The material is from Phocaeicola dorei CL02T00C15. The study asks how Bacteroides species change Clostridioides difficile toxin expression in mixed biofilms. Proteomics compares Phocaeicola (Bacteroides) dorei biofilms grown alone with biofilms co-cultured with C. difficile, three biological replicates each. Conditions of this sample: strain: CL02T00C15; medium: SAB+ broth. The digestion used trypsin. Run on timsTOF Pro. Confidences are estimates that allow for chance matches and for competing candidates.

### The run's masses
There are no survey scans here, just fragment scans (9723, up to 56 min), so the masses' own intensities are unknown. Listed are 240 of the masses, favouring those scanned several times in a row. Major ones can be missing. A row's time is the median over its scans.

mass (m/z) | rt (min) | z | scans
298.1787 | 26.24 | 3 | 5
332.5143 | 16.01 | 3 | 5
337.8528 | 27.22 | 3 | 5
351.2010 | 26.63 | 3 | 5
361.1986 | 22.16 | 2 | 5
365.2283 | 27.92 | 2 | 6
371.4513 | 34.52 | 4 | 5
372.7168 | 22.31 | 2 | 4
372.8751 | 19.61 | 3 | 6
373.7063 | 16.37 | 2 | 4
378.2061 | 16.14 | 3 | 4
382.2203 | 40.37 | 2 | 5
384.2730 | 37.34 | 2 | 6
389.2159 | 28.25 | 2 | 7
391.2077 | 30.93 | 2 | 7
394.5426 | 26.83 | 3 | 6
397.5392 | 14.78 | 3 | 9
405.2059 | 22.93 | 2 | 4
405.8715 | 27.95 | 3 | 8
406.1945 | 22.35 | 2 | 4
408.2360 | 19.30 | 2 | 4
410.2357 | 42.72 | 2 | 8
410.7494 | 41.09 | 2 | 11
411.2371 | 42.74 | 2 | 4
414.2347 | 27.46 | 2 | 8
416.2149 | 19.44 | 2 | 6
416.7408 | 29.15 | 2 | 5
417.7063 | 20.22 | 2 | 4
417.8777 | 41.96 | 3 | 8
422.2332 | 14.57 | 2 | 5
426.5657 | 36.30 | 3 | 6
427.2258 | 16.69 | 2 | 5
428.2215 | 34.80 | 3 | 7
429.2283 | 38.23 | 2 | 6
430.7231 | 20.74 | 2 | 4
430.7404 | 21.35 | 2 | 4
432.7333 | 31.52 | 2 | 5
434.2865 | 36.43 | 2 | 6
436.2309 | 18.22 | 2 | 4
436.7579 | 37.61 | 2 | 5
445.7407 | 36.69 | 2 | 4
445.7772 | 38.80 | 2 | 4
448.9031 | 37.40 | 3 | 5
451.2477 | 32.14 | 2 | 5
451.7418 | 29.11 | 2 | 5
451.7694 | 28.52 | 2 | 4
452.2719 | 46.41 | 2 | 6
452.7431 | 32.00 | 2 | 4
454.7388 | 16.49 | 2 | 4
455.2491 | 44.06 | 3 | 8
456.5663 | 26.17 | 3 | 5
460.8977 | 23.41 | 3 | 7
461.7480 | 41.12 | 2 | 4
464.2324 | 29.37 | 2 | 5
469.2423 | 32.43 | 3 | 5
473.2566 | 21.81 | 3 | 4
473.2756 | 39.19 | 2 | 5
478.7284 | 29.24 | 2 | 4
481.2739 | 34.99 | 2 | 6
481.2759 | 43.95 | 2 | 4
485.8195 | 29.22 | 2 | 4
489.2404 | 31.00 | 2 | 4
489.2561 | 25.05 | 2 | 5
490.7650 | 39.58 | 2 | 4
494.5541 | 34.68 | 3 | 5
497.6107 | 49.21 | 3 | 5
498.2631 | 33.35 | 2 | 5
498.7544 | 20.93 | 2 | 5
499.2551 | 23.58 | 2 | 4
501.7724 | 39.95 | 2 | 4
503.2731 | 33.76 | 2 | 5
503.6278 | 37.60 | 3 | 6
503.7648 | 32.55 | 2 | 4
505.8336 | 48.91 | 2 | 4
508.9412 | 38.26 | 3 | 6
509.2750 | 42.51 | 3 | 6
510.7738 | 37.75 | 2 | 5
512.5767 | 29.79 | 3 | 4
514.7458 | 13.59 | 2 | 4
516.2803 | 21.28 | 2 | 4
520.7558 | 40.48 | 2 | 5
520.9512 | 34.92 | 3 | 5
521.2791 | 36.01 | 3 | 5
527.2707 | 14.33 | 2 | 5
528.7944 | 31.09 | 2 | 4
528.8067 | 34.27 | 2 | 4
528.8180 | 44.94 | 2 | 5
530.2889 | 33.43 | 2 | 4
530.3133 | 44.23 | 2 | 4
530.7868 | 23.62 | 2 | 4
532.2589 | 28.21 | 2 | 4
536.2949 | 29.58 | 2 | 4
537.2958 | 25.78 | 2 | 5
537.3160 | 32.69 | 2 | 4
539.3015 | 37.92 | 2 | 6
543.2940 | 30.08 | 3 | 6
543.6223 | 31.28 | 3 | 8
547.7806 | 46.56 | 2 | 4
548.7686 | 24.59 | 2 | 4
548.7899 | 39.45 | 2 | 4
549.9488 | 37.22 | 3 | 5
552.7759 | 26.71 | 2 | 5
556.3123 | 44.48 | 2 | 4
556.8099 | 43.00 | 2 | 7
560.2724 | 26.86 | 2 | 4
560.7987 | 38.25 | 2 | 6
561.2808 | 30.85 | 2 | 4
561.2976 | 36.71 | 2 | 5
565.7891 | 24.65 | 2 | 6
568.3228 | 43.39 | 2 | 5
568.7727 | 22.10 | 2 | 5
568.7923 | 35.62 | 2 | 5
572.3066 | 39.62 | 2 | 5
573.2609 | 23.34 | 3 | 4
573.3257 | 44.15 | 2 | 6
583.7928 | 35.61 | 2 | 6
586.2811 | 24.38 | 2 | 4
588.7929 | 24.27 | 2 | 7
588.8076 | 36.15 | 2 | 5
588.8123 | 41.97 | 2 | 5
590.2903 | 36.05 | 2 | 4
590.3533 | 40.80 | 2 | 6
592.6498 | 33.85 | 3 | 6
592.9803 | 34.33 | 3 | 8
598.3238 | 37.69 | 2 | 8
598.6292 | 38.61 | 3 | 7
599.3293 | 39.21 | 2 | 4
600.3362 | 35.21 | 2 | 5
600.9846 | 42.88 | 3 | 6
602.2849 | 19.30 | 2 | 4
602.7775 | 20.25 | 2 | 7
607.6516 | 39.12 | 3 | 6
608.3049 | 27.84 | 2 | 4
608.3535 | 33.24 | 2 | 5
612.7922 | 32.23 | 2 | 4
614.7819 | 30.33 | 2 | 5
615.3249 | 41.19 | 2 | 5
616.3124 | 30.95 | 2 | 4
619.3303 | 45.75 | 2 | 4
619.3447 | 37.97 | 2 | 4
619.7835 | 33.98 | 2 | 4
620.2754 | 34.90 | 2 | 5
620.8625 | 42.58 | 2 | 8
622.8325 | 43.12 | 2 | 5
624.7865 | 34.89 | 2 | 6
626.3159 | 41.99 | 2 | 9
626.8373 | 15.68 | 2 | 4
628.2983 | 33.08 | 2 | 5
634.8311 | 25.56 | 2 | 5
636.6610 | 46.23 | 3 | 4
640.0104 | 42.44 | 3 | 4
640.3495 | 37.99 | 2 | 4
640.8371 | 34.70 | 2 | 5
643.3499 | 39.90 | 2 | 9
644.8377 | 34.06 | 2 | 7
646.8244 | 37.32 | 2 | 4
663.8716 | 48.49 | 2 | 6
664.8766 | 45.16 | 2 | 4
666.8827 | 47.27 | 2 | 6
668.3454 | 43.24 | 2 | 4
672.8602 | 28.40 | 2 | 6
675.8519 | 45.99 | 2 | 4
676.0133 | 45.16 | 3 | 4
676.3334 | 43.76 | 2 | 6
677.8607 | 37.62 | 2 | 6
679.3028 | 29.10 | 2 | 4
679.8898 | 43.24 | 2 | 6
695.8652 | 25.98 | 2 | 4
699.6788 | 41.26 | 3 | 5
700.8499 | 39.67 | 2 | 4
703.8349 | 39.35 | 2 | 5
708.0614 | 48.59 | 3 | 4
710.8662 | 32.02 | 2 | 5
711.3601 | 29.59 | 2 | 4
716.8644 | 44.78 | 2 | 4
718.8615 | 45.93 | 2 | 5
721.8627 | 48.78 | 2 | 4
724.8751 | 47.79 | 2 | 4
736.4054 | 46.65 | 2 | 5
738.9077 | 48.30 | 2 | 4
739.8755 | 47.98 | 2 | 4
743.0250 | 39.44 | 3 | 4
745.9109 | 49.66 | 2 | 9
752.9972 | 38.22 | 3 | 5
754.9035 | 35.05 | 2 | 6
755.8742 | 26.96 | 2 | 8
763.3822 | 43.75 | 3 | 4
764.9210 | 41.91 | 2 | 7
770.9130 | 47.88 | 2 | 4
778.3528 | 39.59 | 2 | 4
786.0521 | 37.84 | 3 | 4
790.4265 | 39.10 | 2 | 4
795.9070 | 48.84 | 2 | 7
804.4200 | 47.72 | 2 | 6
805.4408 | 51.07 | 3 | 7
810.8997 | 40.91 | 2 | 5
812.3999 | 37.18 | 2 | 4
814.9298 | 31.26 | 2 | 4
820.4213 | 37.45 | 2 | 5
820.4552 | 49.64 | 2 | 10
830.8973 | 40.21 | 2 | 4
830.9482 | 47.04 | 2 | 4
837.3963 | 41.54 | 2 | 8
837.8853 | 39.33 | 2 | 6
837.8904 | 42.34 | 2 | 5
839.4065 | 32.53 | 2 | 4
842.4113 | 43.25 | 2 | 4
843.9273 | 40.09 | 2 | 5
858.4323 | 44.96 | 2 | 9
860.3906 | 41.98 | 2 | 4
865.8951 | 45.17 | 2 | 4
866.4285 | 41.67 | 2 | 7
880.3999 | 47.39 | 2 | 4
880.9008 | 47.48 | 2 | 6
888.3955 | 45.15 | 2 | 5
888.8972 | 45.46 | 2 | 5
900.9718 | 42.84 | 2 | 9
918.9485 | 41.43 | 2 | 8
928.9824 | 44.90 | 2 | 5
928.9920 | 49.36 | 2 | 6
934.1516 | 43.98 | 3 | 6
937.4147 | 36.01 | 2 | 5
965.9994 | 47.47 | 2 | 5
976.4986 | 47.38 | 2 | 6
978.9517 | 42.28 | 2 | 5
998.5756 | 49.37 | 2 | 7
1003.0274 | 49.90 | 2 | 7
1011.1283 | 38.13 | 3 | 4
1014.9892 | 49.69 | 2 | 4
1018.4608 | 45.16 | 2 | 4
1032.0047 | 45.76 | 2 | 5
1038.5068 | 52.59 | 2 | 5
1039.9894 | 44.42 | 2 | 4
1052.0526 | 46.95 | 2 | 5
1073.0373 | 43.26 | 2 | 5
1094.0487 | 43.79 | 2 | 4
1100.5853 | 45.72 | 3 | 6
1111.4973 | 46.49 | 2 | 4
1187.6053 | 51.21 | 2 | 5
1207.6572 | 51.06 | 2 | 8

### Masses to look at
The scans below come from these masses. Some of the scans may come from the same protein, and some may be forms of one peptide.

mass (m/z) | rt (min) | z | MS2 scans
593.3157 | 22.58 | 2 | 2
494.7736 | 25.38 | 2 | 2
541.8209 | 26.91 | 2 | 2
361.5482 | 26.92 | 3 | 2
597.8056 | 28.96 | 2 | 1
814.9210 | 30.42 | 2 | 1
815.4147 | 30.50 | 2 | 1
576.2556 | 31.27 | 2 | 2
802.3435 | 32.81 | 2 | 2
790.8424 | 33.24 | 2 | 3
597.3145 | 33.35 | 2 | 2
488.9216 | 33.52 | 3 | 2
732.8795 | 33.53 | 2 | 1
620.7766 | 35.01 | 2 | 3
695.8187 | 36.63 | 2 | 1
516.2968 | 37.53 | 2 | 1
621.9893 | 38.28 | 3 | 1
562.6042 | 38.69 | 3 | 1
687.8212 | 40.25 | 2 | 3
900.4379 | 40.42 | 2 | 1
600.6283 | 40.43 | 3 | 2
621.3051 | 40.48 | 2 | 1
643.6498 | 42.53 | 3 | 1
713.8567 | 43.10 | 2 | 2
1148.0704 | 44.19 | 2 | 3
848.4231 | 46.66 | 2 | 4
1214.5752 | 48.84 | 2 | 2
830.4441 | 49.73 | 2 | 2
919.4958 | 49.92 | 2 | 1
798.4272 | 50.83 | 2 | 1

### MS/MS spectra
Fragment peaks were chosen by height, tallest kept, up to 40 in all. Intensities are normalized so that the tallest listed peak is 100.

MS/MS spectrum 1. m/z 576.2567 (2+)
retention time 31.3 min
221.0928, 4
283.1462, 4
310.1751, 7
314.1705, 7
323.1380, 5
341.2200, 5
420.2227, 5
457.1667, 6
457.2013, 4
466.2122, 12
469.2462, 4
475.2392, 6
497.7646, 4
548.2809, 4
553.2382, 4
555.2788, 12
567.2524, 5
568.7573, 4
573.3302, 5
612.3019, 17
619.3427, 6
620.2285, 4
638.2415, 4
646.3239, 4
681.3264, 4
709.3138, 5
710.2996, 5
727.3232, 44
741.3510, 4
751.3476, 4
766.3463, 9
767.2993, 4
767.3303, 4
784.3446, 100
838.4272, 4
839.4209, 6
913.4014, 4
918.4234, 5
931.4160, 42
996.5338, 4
Interpretation: GYFGN(deam)GSGTYK (high, 99%)
Protein: Lipocalin family protein (KSU80_16880, A0AB35CBA8)
Fragment ions:
  310.1751 y2
  555.2788 y5
  612.3019 y6
  727.3232 y7
  784.3446 y8
  931.4160 y9
  466.2122 y9^2
  221.0928 b2
  709.3138 y7-18
  710.2996 y7-17
  766.3463 y8-18
  767.3303 y8-17
  913.4014 y9-18
  457.2013 y9-18^2
  567.2524 precursor-18^2

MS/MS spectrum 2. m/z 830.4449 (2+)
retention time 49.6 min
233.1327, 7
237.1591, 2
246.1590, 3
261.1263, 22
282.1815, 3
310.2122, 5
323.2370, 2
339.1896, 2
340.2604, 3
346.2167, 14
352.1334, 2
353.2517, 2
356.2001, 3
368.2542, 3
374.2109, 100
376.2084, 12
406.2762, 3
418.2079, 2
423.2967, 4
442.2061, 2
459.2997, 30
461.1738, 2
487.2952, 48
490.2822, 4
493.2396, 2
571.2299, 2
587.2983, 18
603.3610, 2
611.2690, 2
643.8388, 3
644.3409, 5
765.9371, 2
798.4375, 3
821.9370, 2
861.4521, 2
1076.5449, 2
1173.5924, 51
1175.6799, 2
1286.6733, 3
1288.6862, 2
Interpretation: none found

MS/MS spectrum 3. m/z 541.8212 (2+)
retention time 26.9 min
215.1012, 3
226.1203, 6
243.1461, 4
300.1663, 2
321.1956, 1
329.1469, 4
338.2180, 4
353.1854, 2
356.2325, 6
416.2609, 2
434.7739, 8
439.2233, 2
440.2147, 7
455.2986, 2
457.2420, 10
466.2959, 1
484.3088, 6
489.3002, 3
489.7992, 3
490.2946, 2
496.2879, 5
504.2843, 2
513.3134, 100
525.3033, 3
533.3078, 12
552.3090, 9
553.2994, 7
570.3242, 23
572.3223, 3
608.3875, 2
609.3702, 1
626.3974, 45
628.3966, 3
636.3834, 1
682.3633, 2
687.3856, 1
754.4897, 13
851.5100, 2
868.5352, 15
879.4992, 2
Interpretation: DVNKLPVAAR (high, 99%)
Protein: PepSY-like domain-containing protein (DWW04_04355, A0A076IPP3)
Fragment ions:
  416.2609 y4
  513.3134 y5
  626.3974 y6
  754.4897 y7
  868.5352 y8
  434.7739 y8^2
  484.3088 y9^2
  215.1012 b2
  329.1469 b3
  457.2420 b4
  570.3242 b5
  300.1663 y3-17
  496.2879 y5-17
  609.3702 y6-17
  851.5100 y8-17
  439.2233 b4-18
  440.2147 b4-17
  552.3090 b5-18
  553.2994 b5-17
  533.3078 precursor-17^2
  243.1461 NK internal
  455.2986 VNKL internal

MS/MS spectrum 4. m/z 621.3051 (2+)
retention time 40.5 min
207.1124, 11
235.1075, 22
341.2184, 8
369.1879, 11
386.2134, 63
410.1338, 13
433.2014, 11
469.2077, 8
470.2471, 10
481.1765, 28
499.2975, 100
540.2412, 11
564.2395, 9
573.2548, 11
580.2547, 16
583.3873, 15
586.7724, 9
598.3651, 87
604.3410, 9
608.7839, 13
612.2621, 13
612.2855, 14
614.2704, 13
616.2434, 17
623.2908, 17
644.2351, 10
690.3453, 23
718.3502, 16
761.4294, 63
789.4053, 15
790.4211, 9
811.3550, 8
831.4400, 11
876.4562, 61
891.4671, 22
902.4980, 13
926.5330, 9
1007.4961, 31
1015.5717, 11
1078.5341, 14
Interpretation: YAMDYVLPNR (high, 99%)
Protein: Pyruvate kinase (pyk, A0A076J0M3)
Fragment ions:
  386.2134 y3
  499.2975 y4
  598.3651 y5
  761.4294 y6
  876.4562 y7
  1007.4961 y8
  1078.5341 y9
  235.1075 b2
  481.1765 b4
  644.2351 b5
  369.1879 y3-17
  207.1124 a2
  616.2434 a5

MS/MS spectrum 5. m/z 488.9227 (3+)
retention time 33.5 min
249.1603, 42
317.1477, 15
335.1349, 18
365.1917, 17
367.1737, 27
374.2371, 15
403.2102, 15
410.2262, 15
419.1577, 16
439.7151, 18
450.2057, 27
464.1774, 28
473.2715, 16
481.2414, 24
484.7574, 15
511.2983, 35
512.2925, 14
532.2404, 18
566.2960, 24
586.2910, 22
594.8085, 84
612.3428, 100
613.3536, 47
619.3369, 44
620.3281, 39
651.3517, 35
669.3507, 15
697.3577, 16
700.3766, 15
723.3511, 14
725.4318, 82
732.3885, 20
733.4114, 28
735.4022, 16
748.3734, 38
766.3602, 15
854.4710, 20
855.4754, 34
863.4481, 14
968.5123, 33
Interpretation: YLGYNEITHQVK (high, 99%)
Protein: TonB-dependent receptor (FSA04_01350, A0A5C6LHY5)
Fragment ions:
  374.2371 y3
  511.2983 y4
  612.3428 y5
  725.4318 y6
  854.4710 y7
  968.5123 y8
  484.7574 y8^2
  566.2960 y9^2
  594.8085 y10^2
  651.3517 y11^2
  586.2910 y10-17^2
  249.1603 a2
  335.1349 GYN internal
  365.1917 HQV internal
  367.1737 THQ internal
  464.1774 GYNE internal
  481.2414 EITH internal

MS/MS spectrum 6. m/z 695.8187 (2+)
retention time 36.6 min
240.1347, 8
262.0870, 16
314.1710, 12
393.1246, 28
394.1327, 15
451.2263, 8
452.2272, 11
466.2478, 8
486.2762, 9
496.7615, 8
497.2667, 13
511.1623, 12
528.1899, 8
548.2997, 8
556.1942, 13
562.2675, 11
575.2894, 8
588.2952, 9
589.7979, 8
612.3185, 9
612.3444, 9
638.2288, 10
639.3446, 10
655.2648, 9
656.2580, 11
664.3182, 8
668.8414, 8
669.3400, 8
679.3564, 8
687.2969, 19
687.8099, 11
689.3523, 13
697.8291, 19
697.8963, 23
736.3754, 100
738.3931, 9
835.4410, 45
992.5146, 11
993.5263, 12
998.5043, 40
Interpretation: M(ox)NMYVGNLNYR (fairly high, 95%)
Protein: RNA-binding protein (F2Y51_19880, A0A4Q5HNJ4)
Fragment ions:
  452.2272 y3
  679.3564 y5
  736.3754 y6
  835.4410 y7
  998.5043 y8
  262.0870 b2
  393.1246 b3
  556.1942 b4
  655.2648 b5
  638.2288 b5-17
  687.2969 precursor-17^2

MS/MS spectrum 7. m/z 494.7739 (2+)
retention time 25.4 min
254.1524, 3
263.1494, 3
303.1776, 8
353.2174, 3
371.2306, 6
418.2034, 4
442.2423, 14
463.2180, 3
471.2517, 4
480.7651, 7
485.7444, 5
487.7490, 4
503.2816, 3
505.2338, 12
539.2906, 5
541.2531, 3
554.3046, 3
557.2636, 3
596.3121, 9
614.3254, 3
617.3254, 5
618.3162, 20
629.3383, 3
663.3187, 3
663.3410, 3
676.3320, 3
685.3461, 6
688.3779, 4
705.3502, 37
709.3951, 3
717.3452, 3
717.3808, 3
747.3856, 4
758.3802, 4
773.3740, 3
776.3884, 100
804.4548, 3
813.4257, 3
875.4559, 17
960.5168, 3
Interpretation: IVASISDQR (high, 99%)
Protein: Pyruvate kinase (pyk, A0A076J0M3)
Fragment ions:
  303.1776 y2
  418.2034 y3
  505.2338 y4
  618.3162 y5
  705.3502 y6
  776.3884 y7
  875.4559 y8
  371.2306 b4
  758.3802 y7-18
  353.2174 b4-18

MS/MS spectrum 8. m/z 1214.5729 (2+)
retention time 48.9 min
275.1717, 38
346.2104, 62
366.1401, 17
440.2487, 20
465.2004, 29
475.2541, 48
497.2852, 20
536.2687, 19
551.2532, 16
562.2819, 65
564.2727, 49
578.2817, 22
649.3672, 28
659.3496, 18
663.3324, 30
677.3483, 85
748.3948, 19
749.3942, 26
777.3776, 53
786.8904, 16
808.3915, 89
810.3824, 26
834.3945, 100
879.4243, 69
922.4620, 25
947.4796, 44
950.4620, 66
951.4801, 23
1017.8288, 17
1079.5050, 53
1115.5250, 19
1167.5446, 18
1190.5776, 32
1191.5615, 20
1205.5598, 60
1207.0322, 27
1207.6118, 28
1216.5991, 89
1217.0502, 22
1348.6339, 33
Interpretation: unidentified
Several fragments fit a peptide of similar m/z: YSDVVLMAAESANELGNTSEAQK [z=2] - y2 275.1717, y3 346.2104, b4 465.2004, y4 475.2541, y5 562.2819, y6 663.3324, b6 677.3483, y7 777.3776, b7 808.3915, y8 834.3945, b8 879.4243, y9 947.4796, b9 950.4620, b10 1079.5050, y13 1348.6339

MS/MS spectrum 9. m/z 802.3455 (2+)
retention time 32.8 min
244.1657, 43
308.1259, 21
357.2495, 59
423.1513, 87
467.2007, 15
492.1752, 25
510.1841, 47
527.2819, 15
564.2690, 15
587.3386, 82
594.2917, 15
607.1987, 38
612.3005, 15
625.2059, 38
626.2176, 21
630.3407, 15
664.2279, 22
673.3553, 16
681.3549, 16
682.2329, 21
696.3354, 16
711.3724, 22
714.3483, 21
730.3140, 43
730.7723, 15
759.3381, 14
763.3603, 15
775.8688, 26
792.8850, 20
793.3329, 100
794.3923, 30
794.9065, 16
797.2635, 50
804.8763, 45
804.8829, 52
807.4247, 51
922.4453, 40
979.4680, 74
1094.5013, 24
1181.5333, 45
Interpretation: SGYDSDGDGYTELPK (high, 99%)
Protein: TonB-dependent receptor (E1I98_05735, A0A4R4GGS4)
Fragment ions:
  244.1657 y2
  357.2495 y3
  587.3386 y5
  807.4247 y7
  922.4453 y8
  979.4680 y9
  1094.5013 y10
  1181.5333 y11
  730.3140 y13^2
  308.1259 b3
  423.1513 b4
  510.1841 b5
  625.2059 b6
  682.2329 b7
  797.2635 b8
  492.1752 b5-18
  607.1987 b6-18
  664.2279 b7-18
  793.3329 precursor-18^2

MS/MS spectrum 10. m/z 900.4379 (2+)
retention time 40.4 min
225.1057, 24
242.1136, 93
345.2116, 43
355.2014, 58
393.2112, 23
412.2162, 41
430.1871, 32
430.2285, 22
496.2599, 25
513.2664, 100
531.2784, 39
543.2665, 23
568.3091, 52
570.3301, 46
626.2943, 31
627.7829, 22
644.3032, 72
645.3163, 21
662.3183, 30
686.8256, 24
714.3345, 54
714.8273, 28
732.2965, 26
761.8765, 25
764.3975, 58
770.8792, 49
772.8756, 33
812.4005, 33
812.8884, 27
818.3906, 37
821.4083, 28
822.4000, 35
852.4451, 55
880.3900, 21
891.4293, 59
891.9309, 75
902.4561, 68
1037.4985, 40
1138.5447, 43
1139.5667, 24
Interpretation: GTTIGTMTDASGHYFLK (high, 99%)
Protein: TonB-dependent receptor (E1I98_05735, A0A4R4GGS4)
Fragment ions:
  570.3301 y4
  764.3975 y6
  1037.4985 y9
  1138.5447 y10
  714.3345 y13^2
  770.8792 y14^2
  821.4083 y15^2
  430.2285 b5
  531.2784 b6
  662.3183 b7
  626.2943 y11-18^2
  761.8765 y14-18^2
  812.4005 y15-18^2
  812.8884 y15-17^2
  242.1136 b3-18
  355.2014 b4-18
  412.2162 b5-18
  513.2664 b6-18
  644.3032 b7-18
  818.3906 b16-18^2
  891.4293 precursor-18^2
  891.9309 precursor-17^2

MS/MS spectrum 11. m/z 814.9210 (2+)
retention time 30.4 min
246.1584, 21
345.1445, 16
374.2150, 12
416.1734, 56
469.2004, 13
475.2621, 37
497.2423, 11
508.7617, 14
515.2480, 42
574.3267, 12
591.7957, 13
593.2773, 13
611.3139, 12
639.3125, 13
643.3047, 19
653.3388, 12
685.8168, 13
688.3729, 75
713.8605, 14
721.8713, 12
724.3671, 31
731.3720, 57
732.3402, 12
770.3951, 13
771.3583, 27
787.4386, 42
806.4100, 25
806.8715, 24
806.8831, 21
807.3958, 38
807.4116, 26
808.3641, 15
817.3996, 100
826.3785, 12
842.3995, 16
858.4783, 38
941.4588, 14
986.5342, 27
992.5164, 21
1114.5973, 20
Interpretation: SQEAVQQAVNVTQAR (high, 99%)
Protein: Chaperone protein ClpB (clpB, A0A0K2HNB9)
Fragment ions:
  246.1584 y2
  374.2150 y3
  475.2621 y4
  574.3267 y5
  688.3729 y6
  787.4386 y7
  858.4783 y8
  986.5342 y9
  1114.5973 y10
  345.1445 b3
  416.1734 b4
  515.2480 b5
  643.3047 b6
  771.3583 b7
  842.3995 b8
  941.4588 b9
  497.2423 b5-18
  806.4100 precursor-17^2

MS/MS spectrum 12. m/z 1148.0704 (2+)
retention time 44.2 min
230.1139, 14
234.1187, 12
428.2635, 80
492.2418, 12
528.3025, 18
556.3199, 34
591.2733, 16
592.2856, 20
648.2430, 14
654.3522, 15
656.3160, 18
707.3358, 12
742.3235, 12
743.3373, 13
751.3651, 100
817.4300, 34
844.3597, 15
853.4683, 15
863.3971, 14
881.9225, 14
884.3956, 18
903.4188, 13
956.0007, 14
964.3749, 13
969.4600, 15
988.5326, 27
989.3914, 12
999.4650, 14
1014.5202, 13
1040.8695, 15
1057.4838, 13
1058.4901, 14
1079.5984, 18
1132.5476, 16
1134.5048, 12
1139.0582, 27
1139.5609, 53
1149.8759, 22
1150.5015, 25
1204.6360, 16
Interpretation: VFENTNSSTLSQGLNFQPGVR (low, 60%)
Protein: TonB-dependent receptor (E1I98_05735, A0A4R4GGS4), if the peptide is right
Fragment ions:
  428.2635 y4
  556.3199 y5
  817.4300 y7
  591.2733 b5
  1139.0582 precursor-18^2
  1139.5609 precursor-17^2

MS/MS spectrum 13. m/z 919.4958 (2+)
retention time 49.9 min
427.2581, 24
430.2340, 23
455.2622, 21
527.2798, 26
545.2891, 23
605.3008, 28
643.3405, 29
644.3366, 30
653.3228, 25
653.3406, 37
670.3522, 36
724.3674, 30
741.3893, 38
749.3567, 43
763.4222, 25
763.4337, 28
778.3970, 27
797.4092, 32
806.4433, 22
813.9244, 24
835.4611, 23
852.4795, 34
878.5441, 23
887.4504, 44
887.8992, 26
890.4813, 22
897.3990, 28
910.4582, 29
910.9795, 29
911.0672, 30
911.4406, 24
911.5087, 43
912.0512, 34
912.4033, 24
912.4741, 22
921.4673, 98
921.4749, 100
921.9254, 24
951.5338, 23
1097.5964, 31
Interpretation: AGVNLGGTAPLPFPEEIR (fairly high, 90%)
Protein: Membrane protein (CE91St7_02840, A0A076IX60)
Fragment ions:
  643.3405 y5
  1097.5964 y9
  455.2622 b5
  670.3522 b8
  741.3893 b9
  951.5338 b11
  797.4092 y15-17^2
  653.3228 b8-17
  724.3674 b9-17
  910.9795 precursor-17^2

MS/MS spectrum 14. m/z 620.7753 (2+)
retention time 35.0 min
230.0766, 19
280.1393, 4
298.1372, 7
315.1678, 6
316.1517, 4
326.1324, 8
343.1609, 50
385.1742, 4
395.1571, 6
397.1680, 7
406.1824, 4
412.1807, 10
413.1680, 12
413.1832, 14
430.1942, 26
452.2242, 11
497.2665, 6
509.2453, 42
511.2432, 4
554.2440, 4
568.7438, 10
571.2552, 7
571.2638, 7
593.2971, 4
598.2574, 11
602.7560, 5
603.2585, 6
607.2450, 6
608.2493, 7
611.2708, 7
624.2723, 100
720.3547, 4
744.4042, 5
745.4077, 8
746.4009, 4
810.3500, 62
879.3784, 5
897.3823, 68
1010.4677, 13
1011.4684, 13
Interpretation: no peptide assigned

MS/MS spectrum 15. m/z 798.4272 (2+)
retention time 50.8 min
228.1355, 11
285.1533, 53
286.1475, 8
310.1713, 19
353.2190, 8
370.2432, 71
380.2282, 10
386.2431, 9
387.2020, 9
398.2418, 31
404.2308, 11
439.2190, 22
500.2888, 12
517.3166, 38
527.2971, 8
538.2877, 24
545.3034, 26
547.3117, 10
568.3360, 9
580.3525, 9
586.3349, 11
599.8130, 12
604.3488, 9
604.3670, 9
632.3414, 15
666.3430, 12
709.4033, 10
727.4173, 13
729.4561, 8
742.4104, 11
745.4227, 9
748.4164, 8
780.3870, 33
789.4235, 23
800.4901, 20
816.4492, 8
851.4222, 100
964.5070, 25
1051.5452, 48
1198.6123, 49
Interpretation: GGIGIFSIANQVEYK (high, 99%)
Protein: DUF4249 domain-containing protein (QNN11_19110, A0AA95HLX9)
Fragment ions:
  310.1713 y2
  439.2190 y3
  538.2877 y4
  666.3430 y5
  780.3870 y6
  851.4222 y7
  964.5070 y8
  1051.5452 y9
  1198.6123 y10
  599.8130 y10^2
  228.1355 b3
  285.1533 b4
  398.2418 b5
  545.3034 b6
  632.3414 b7
  745.4227 b8
  816.4492 b9
  380.2282 b5-18
  527.2971 b6-18
  727.4173 b8-18
  370.2432 a5
  789.4235 precursor-18^2

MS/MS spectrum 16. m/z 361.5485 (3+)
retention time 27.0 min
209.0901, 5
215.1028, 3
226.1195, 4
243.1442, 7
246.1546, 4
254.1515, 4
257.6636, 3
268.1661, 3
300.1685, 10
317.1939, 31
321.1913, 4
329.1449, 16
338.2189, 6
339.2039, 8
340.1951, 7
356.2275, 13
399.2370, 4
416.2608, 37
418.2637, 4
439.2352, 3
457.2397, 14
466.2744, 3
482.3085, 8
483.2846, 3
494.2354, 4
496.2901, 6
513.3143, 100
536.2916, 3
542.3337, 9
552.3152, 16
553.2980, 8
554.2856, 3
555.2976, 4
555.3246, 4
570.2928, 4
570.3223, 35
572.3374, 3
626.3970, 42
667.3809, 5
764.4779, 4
The same neutral mass as scan 3, in a different charge state and at about the same time. Recurring here: scan 3's b2, b3, b4, b5, y4, y5 and y6.
Interpretation: DVNKLPVAAR (high, 99%)
Protein: PepSY-like domain-containing protein (DWW04_04355, A0A076IPP3)
Fragment ions:
  246.1546 y2
  317.1939 y3
  416.2608 y4
  513.3143 y5
  626.3970 y6
  215.1028 b2
  329.1449 b3
  457.2397 b4
  570.3223 b5
  667.3809 b6
  300.1685 y3-17
  399.2370 y4-17
  496.2901 y5-17
  439.2352 b4-18
  552.3152 b5-18
  553.2980 b5-17
  243.1442 NK internal
  268.1661 PVA internal
  339.2039 PVAA internal
  356.2275 NKL internal

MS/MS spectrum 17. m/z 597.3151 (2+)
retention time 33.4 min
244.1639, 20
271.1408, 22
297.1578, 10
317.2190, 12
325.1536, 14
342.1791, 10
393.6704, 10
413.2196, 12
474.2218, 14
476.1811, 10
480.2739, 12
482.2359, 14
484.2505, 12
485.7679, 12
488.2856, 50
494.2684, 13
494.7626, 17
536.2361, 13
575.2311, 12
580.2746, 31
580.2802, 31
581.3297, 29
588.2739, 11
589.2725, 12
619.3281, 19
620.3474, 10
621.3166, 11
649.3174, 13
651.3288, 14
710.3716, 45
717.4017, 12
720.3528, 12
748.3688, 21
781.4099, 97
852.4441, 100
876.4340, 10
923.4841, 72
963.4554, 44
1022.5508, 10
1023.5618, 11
Interpretation: GNVAAAETYLGK (high, 99%)
Protein: Tetratricopeptide repeat protein (CE91St7_09010, A0AA37KDW6)
Fragment ions:
  317.2190 y3
  581.3297 y5
  710.3716 y6
  781.4099 y7
  852.4441 y8
  923.4841 y9
  1022.5508 y10
  271.1408 b3
  342.1791 b4
  413.2196 b5
  484.2505 b6
  325.1536 b4-17
  1023.5618 y10+i

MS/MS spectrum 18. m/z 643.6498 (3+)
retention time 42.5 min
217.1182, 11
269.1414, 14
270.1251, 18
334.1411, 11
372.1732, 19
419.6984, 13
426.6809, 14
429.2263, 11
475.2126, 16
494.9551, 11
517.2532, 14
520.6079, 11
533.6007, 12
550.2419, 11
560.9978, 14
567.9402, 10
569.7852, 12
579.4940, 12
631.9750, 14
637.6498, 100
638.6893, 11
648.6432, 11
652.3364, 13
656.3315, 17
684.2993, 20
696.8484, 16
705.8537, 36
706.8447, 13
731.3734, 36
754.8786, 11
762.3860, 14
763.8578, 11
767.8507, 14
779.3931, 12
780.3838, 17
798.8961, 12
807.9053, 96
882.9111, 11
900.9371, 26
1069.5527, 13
Interpretation: QWGFENVHTVPEQMVK (fairly high, 90%)
Protein: Phospho-sugar mutase (FSA04_18895, A0A5C6KV42)
Fragment ions:
  731.3734 y6
  705.8537 y12^2
  779.3931 y13^2
  807.9053 y14^2
  900.9371 y15^2
  372.1732 b3
  550.2419 b9^2
  696.8484 y12-18^2
  798.8961 y14-18^2
  767.8507 b13-18^2
  882.9111 b15-18^2
  637.6498 precursor-18^3
  334.1411 GFE internal

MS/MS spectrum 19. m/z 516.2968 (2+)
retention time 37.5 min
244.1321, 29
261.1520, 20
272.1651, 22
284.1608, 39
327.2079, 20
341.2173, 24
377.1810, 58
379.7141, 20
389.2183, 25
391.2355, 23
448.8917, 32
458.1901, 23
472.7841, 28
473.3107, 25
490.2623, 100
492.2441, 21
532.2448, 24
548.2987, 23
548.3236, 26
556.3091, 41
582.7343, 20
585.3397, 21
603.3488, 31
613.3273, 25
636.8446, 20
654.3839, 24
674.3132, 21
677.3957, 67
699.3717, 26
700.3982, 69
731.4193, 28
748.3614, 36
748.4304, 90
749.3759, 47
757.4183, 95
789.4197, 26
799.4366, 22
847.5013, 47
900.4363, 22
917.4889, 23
Interpretation: SPVAGFIVNK (high, 99%)
Protein: Efflux RND transporter periplasmic adaptor subunit (RVH45_15715, A0AAE4LVJ3)
Fragment ions:
  261.1520 y2
  473.3107 y4
  677.3957 y6
  748.4304 y7
  847.5013 y8
  472.7841 y9^2
  284.1608 b3
  244.1321 y2-17
  603.3488 y5-17
  731.4193 y7-17
  389.2183 AGFI internal
  585.3397 PVAGFI internal

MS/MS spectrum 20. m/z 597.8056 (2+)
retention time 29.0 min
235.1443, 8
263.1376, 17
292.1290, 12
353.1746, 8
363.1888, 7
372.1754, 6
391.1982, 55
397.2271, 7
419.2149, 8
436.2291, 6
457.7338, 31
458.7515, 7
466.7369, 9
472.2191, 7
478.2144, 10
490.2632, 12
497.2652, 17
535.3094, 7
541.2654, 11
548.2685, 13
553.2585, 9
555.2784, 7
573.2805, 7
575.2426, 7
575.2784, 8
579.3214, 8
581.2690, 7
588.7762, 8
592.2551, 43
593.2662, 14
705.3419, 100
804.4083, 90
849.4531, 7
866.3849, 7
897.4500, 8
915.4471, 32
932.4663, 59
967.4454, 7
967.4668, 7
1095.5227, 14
Interpretation: VYQVLNDESK (high, 99%)
Protein: Efflux RND transporter periplasmic adaptor subunit (RVH45_15715, A0AAE4LVJ3)
Fragment ions:
  363.1888 y3
  478.2144 y4
  592.2551 y5
  705.3419 y6
  353.1746 y6^2
  804.4083 y7
  932.4663 y8
  466.7369 y8^2
  1095.5227 y9
  548.2685 y9^2
  263.1376 b2
  391.1982 b3
  490.2632 b4
  915.4471 y8-17
  457.7338 y8-18^2
  235.1443 a2
  292.1290 YQ internal

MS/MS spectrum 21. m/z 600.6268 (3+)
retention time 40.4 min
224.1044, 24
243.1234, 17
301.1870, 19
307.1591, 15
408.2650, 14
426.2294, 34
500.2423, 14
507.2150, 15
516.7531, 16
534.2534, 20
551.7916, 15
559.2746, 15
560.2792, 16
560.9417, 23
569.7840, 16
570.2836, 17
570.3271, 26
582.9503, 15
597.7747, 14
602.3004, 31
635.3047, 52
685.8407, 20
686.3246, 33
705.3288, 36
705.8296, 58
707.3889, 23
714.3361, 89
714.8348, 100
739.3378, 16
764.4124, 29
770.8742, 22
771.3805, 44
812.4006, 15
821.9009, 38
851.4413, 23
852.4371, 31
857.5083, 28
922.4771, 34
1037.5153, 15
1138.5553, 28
Same neutral mass as scan 10, in a different charge state and at about the same time. The peaks in common include that scan's y4, y6, y9, y10, y13^2 and y14^2.
Interpretation: GTTIGTMTDASGHYFLK (high, 99%)
Protein: TonB-dependent receptor (E1I98_05735, A0A4R4GGS4)
Fragment ions:
  570.3271 y4
  707.3889 y5
  764.4124 y6
  851.4413 y7
  426.2294 y7^2
  922.4771 y8
  1037.5153 y9
  1138.5553 y10
  569.7840 y10^2
  635.3047 y11^2
  714.3361 y13^2
  770.8742 y14^2
  705.3288 y13-18^2
  705.8296 y13-17^2
  812.4006 y15-18^2
  570.2836 y10^2+i
  714.8348 y13^2+i

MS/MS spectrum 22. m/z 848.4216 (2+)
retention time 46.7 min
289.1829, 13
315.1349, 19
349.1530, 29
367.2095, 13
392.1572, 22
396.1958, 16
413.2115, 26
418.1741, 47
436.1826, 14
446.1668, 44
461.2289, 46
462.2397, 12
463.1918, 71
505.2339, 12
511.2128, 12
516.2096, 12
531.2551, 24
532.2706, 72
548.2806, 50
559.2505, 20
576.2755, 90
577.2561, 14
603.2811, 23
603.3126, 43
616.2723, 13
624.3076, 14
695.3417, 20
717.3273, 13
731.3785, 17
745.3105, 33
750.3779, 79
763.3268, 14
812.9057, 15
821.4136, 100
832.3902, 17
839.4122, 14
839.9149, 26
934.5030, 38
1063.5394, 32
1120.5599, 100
Interpretation: AYNNLGELAFAAGDAAK (high, 99%)
Protein: Tetratricopeptide repeat protein (CE91St7_09010, A0AA37KDW6)
Fragment ions:
  289.1829 y3
  461.2289 y5
  532.2706 y6
  603.3126 y7
  750.3779 y8
  821.4136 y9
  934.5030 y10
  1063.5394 y11
  1120.5599 y12
  731.3785 y15^2
  812.9057 y16^2
  349.1530 b3
  463.1918 b4
  576.2755 b5
  446.1668 b4-17
  559.2505 b5-17
  616.2723 b6-17
  745.3105 b7-17
  548.2806 a5
  839.4122 precursor-18^2
  839.9149 precursor-17^2
  392.1572 YNN internal

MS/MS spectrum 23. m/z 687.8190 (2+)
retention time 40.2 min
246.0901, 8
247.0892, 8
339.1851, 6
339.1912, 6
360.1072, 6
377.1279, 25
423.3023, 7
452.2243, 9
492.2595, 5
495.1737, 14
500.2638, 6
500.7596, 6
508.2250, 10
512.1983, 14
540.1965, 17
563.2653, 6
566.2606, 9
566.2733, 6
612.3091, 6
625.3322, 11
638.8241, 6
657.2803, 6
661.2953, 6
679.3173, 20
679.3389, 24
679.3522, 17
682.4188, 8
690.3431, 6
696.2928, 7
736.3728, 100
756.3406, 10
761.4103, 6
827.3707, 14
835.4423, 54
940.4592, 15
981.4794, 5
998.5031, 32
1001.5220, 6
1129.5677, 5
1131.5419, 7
Against scan 6, this peptide measures about 16.00 Da lighter. The peaks in common include that scan's y3, y5, y6, y7 and y8. Moved by the same mass: scan 6's b2 to 246.0901, b3 to 377.1279, b4 to 540.1965.
Interpretation: MNMYVGNLNYR (high, 99%)
Protein: RNA-binding protein (F2Y51_19880, A0A4Q5HNJ4)
Fragment ions:
  452.2243 y3
  679.3522 y5
  736.3728 y6
  835.4423 y7
  998.5031 y8
  246.0901 b2
  377.1279 b3
  540.1965 b4
  981.4794 y8-17
  360.1072 b3-17
  512.1983 a4
  508.2250 NMYV internal

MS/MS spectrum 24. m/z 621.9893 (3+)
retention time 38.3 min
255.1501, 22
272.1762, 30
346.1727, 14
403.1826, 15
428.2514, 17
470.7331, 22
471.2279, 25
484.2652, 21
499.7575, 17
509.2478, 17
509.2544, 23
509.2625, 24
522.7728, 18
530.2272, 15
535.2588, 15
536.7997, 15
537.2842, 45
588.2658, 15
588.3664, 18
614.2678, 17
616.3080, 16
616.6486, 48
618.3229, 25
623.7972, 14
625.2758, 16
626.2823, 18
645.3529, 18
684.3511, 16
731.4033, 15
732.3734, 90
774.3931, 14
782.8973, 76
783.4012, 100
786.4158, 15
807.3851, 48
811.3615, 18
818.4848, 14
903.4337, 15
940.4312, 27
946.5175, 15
Interpretation: WLTPAYDAETQAEIKK (fairly high, 90%)
Protein: Phospho-sugar mutase (FSA04_18895, A0A5C6KV42)
Fragment ions:
  588.3664 y5
  946.5175 y8
  782.8973 y14^2
  732.3734 b6
  774.3931 y14-17^2
  272.1762 a2
  616.3080 precursor-17^3
  783.4012 y14^2+i

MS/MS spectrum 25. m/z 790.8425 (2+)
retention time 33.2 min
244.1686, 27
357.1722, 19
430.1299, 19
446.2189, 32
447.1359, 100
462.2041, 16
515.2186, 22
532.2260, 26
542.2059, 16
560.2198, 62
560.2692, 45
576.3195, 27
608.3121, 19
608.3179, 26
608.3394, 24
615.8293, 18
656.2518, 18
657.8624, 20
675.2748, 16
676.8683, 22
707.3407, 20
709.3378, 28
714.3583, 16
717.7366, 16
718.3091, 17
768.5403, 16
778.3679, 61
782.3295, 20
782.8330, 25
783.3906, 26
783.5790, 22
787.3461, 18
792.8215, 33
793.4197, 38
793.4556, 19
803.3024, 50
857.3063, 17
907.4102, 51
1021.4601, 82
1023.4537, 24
Interpretation: SDDEINEAFNSDPK (high, 99%)
Protein: Tetratricopeptide repeat protein (CE91St7_09010, A0AA37KDW6)
Fragment ions:
  244.1686 y2
  446.2189 y4
  560.2692 y5
  707.3407 y6
  778.3679 y7
  907.4102 y8
  1021.4601 y9
  447.1359 b4
  560.2198 b5
  803.3024 b7
  542.2059 b5-18
  656.2518 b6-18
  857.3063 b8-17
  532.2260 a5
  782.3295 precursor-17^2
  782.8330 precursor-17^2+i

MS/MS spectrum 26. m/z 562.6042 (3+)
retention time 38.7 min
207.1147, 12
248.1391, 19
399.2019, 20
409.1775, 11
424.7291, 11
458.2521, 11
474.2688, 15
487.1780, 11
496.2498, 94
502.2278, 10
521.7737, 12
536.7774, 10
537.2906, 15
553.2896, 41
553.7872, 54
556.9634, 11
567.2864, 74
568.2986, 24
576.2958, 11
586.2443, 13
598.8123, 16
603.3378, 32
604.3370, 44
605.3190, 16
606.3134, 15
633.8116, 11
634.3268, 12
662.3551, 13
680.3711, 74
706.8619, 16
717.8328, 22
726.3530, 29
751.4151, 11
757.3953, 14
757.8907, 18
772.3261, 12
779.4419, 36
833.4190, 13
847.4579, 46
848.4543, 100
Interpretation: AYWDDGAQVLAPHDK (fairly high, 90%)
Protein: Phospho-sugar mutase (FSA04_18895, A0A5C6KV42)
Fragment ions:
  399.2019 y3
  496.2498 y4
  567.2864 y5
  680.3711 y6
  779.4419 y7
  726.3530 y13^2
  662.3551 y6-18
  717.8328 y13-17^2
  207.1147 a2

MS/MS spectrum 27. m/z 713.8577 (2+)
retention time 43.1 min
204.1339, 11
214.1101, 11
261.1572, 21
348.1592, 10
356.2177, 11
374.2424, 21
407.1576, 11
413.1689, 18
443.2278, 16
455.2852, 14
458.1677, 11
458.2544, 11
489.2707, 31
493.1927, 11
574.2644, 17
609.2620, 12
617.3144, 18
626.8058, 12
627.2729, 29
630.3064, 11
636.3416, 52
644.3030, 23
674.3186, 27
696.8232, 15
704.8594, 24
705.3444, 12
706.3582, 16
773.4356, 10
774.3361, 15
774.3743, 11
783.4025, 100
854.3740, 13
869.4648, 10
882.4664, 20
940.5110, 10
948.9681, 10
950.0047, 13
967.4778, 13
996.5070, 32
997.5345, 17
Interpretation: GTASNNVFFDINK (high, 99%)
Protein: YncE family protein (KSU80_04200, A0AB35C4J6)
Fragment ions:
  261.1572 y2
  374.2424 y3
  489.2707 y4
  636.3416 y5
  783.4025 y6
  882.4664 y7
  996.5070 y8
  644.3030 b7
  627.2729 b7-17
  774.3361 b8-17
  704.8594 precursor-18^2
  705.3444 precursor-17^2

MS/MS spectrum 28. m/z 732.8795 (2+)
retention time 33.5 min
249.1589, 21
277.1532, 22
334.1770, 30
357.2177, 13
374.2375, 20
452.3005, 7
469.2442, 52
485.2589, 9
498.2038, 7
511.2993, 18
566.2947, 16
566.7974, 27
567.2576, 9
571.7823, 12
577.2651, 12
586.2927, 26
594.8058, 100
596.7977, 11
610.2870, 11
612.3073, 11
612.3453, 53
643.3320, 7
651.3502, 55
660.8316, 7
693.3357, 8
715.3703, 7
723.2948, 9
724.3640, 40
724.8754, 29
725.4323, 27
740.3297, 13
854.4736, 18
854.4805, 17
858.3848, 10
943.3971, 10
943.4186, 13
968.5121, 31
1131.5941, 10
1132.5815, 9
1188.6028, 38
Same neutral mass as scan 5, in a different charge state and at about the same time. Recurring here: scan 5's y4, y5, y6, y7, y8, y9^2, y10^2 and y11^2.
Interpretation: YLGYNEITHQVK (high, 99%)
Protein: TonB-dependent receptor (FSA04_01350, A0A5C6LHY5)
Fragment ions:
  374.2375 y3
  511.2993 y4
  612.3453 y5
  725.4323 y6
  854.4736 y7
  968.5121 y8
  1131.5941 y9
  566.2947 y9^2
  1188.6028 y10
  594.8058 y10^2
  651.3502 y11^2
  277.1532 b2
  334.1770 b3
  740.3297 b6
  610.2870 b10^2
  357.2177 y3-17
  586.2927 y10-17^2
  723.2948 b6-17
  249.1589 a2
  724.3640 precursor-17^2

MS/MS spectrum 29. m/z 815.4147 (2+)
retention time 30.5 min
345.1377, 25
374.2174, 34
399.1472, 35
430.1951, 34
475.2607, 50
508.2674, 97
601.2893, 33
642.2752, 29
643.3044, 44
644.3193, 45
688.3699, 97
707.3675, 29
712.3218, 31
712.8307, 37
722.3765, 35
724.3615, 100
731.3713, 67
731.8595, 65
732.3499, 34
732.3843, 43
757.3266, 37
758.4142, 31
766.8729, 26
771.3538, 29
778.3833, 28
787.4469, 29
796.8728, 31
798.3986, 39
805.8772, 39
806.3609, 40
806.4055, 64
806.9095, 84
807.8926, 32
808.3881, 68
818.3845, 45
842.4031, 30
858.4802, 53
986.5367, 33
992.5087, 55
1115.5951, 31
Interpretation: SQEAVQQAVNVTQAR picked at isotope +1 (fairly high, 85%)
Protein: Chaperone protein ClpB (clpB, A0A0K2HNB9)
Fragment ions:
  374.2174 y3
  475.2607 y4
  688.3699 y6
  787.4469 y7
  858.4802 y8
  986.5367 y9
  707.3675 y13^2
  345.1377 b3
  643.3044 b6
  771.3538 b7
  842.4031 b8
  399.1472 b4-17
  806.4055 precursor-17^2
  806.9095 precursor-17^2+i

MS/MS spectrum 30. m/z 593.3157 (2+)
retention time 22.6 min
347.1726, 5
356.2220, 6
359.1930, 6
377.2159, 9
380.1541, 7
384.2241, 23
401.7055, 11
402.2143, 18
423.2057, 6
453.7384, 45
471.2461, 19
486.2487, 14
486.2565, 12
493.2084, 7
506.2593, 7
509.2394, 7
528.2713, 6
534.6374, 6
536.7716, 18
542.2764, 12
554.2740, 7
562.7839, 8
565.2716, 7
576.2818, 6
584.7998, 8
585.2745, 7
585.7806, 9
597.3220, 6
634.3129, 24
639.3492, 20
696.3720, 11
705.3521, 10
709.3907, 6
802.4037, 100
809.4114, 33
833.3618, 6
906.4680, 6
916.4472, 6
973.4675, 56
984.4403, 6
Interpretation: IVGNPAQETTR (high, 99%)
Protein: Pyruvate kinase (pyk, A0A076J0M3)
Fragment ions:
  377.2159 y3
  506.2593 y4
  634.3129 y5
  705.3521 y6
  802.4037 y7
  401.7055 y7^2
  916.4472 y8
  973.4675 y9
  536.7716 y10^2
  384.2241 b4
  809.4114 b8
  584.7998 precursor-17^2

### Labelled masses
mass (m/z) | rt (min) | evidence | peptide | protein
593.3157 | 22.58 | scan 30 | IVGNPAQETTR | pyk
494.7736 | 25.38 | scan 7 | IVASISDQR | pyk
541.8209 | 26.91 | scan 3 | DVNKLPVAAR | PepSY-like domain-containing protein (A0A076IPP3)
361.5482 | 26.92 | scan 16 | DVNKLPVAAR | PepSY-like domain-containing protein (A0A076IPP3)
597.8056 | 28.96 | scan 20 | VYQVLNDESK | Efflux RND transporter periplasmic adaptor subunit (A0AAE4LVJ3)
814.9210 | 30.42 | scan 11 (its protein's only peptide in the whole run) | SQEAVQQAVNVTQAR | clpB (rests on one peptide)
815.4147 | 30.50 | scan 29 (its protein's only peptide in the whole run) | SQEAVQQAVNVTQAR picked at isotope +1 | clpB (rests on one peptide)
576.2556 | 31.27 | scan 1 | GYFGN(deam)GSGTYK | Lipocalin family protein (A0AB35CBA8)
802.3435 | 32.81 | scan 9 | SGYDSDGDGYTELPK | TonB-dependent receptor (A0A4R4GGS4)
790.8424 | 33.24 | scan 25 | SDDEINEAFNSDPK | Tetratricopeptide repeat protein (A0AA37KDW6)
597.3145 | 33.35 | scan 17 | GNVAAAETYLGK | Tetratricopeptide repeat protein (A0AA37KDW6)
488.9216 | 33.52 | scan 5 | YLGYNEITHQVK | TonB-dependent receptor (A0A5C6LHY5)
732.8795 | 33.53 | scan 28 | YLGYNEITHQVK | TonB-dependent receptor (A0A5C6LHY5)
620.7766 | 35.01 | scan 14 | no label | -
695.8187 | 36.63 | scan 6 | M(ox)NMYVGNLNYR | RNA-binding protein (A0A4Q5HNJ4)
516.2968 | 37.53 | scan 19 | SPVAGFIVNK | Efflux RND transporter periplasmic adaptor subunit (A0AAE4LVJ3)
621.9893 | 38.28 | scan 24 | WLTPAYDAETQAEIKK | Phospho-sugar mutase (A0A5C6KV42)
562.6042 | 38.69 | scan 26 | AYWDDGAQVLAPHDK | Phospho-sugar mutase (A0A5C6KV42)
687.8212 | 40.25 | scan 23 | MNMYVGNLNYR | RNA-binding protein (A0A4Q5HNJ4)
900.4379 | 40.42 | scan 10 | GTTIGTMTDASGHYFLK | TonB-dependent receptor (A0A4R4GGS4)
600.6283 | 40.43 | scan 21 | GTTIGTMTDASGHYFLK | TonB-dependent receptor (A0A4R4GGS4)
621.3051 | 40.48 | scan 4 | YAMDYVLPNR | pyk
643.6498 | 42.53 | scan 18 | QWGFENVHTVPEQMVK | Phospho-sugar mutase (A0A5C6KV42)
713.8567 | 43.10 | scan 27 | GTASNNVFFDINK | YncE family protein (A0AB35C4J6)
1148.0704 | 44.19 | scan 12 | VFENTNSSTLSQGLNFQPGVR (uncertain) | TonB-dependent receptor (A0A4R4GGS4), if the peptide is right
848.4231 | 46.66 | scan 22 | AYNNLGELAFAAGDAAK | Tetratricopeptide repeat protein (A0AA37KDW6)
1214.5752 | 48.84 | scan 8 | no label | -
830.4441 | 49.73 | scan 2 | no label | -
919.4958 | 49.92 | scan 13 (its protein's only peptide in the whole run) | AGVNLGGTAPLPFPEEIR | Membrane protein (A0A076IX60) (rests on one peptide)
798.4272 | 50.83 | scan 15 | GGIGIFSIANQVEYK | DUF4249 domain-containing protein (A0AA95HLX9)

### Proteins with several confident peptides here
- Scans 4, 7 and 30: 3 peptides of Pyruvate kinase (pyk, A0A076J0M3). These scans cover residues 8-16, 91-101 and 474-483 of its 487 residues.
- Scans 9, 10 and 21: 2 peptides of TonB-dependent receptor (E1I98_05735, A0A4R4GGS4). These scans cover residues 55-71 and 292-306 of its 767 residues. Scan 12 may belong here too.
- Scans 17, 22 and 25: 3 peptides of Tetratricopeptide repeat protein (CE91St7_09010, A0AA37KDW6). These scans cover residues 339-352, 389-405 and 435-446 of its 558 residues.
- Scans 18, 24 and 26: 3 peptides of Phospho-sugar mutase (FSA04_18895, A0A5C6KV42). These scans cover residues 17-32, 165-179 and 255-270 of its 581 residues.
- Scans 19 and 20: 2 peptides of Efflux RND transporter periplasmic adaptor subunit (RVH45_15715, A0AAE4LVJ3). These scans cover residues 179-188 and 252-261 of its 365 residues.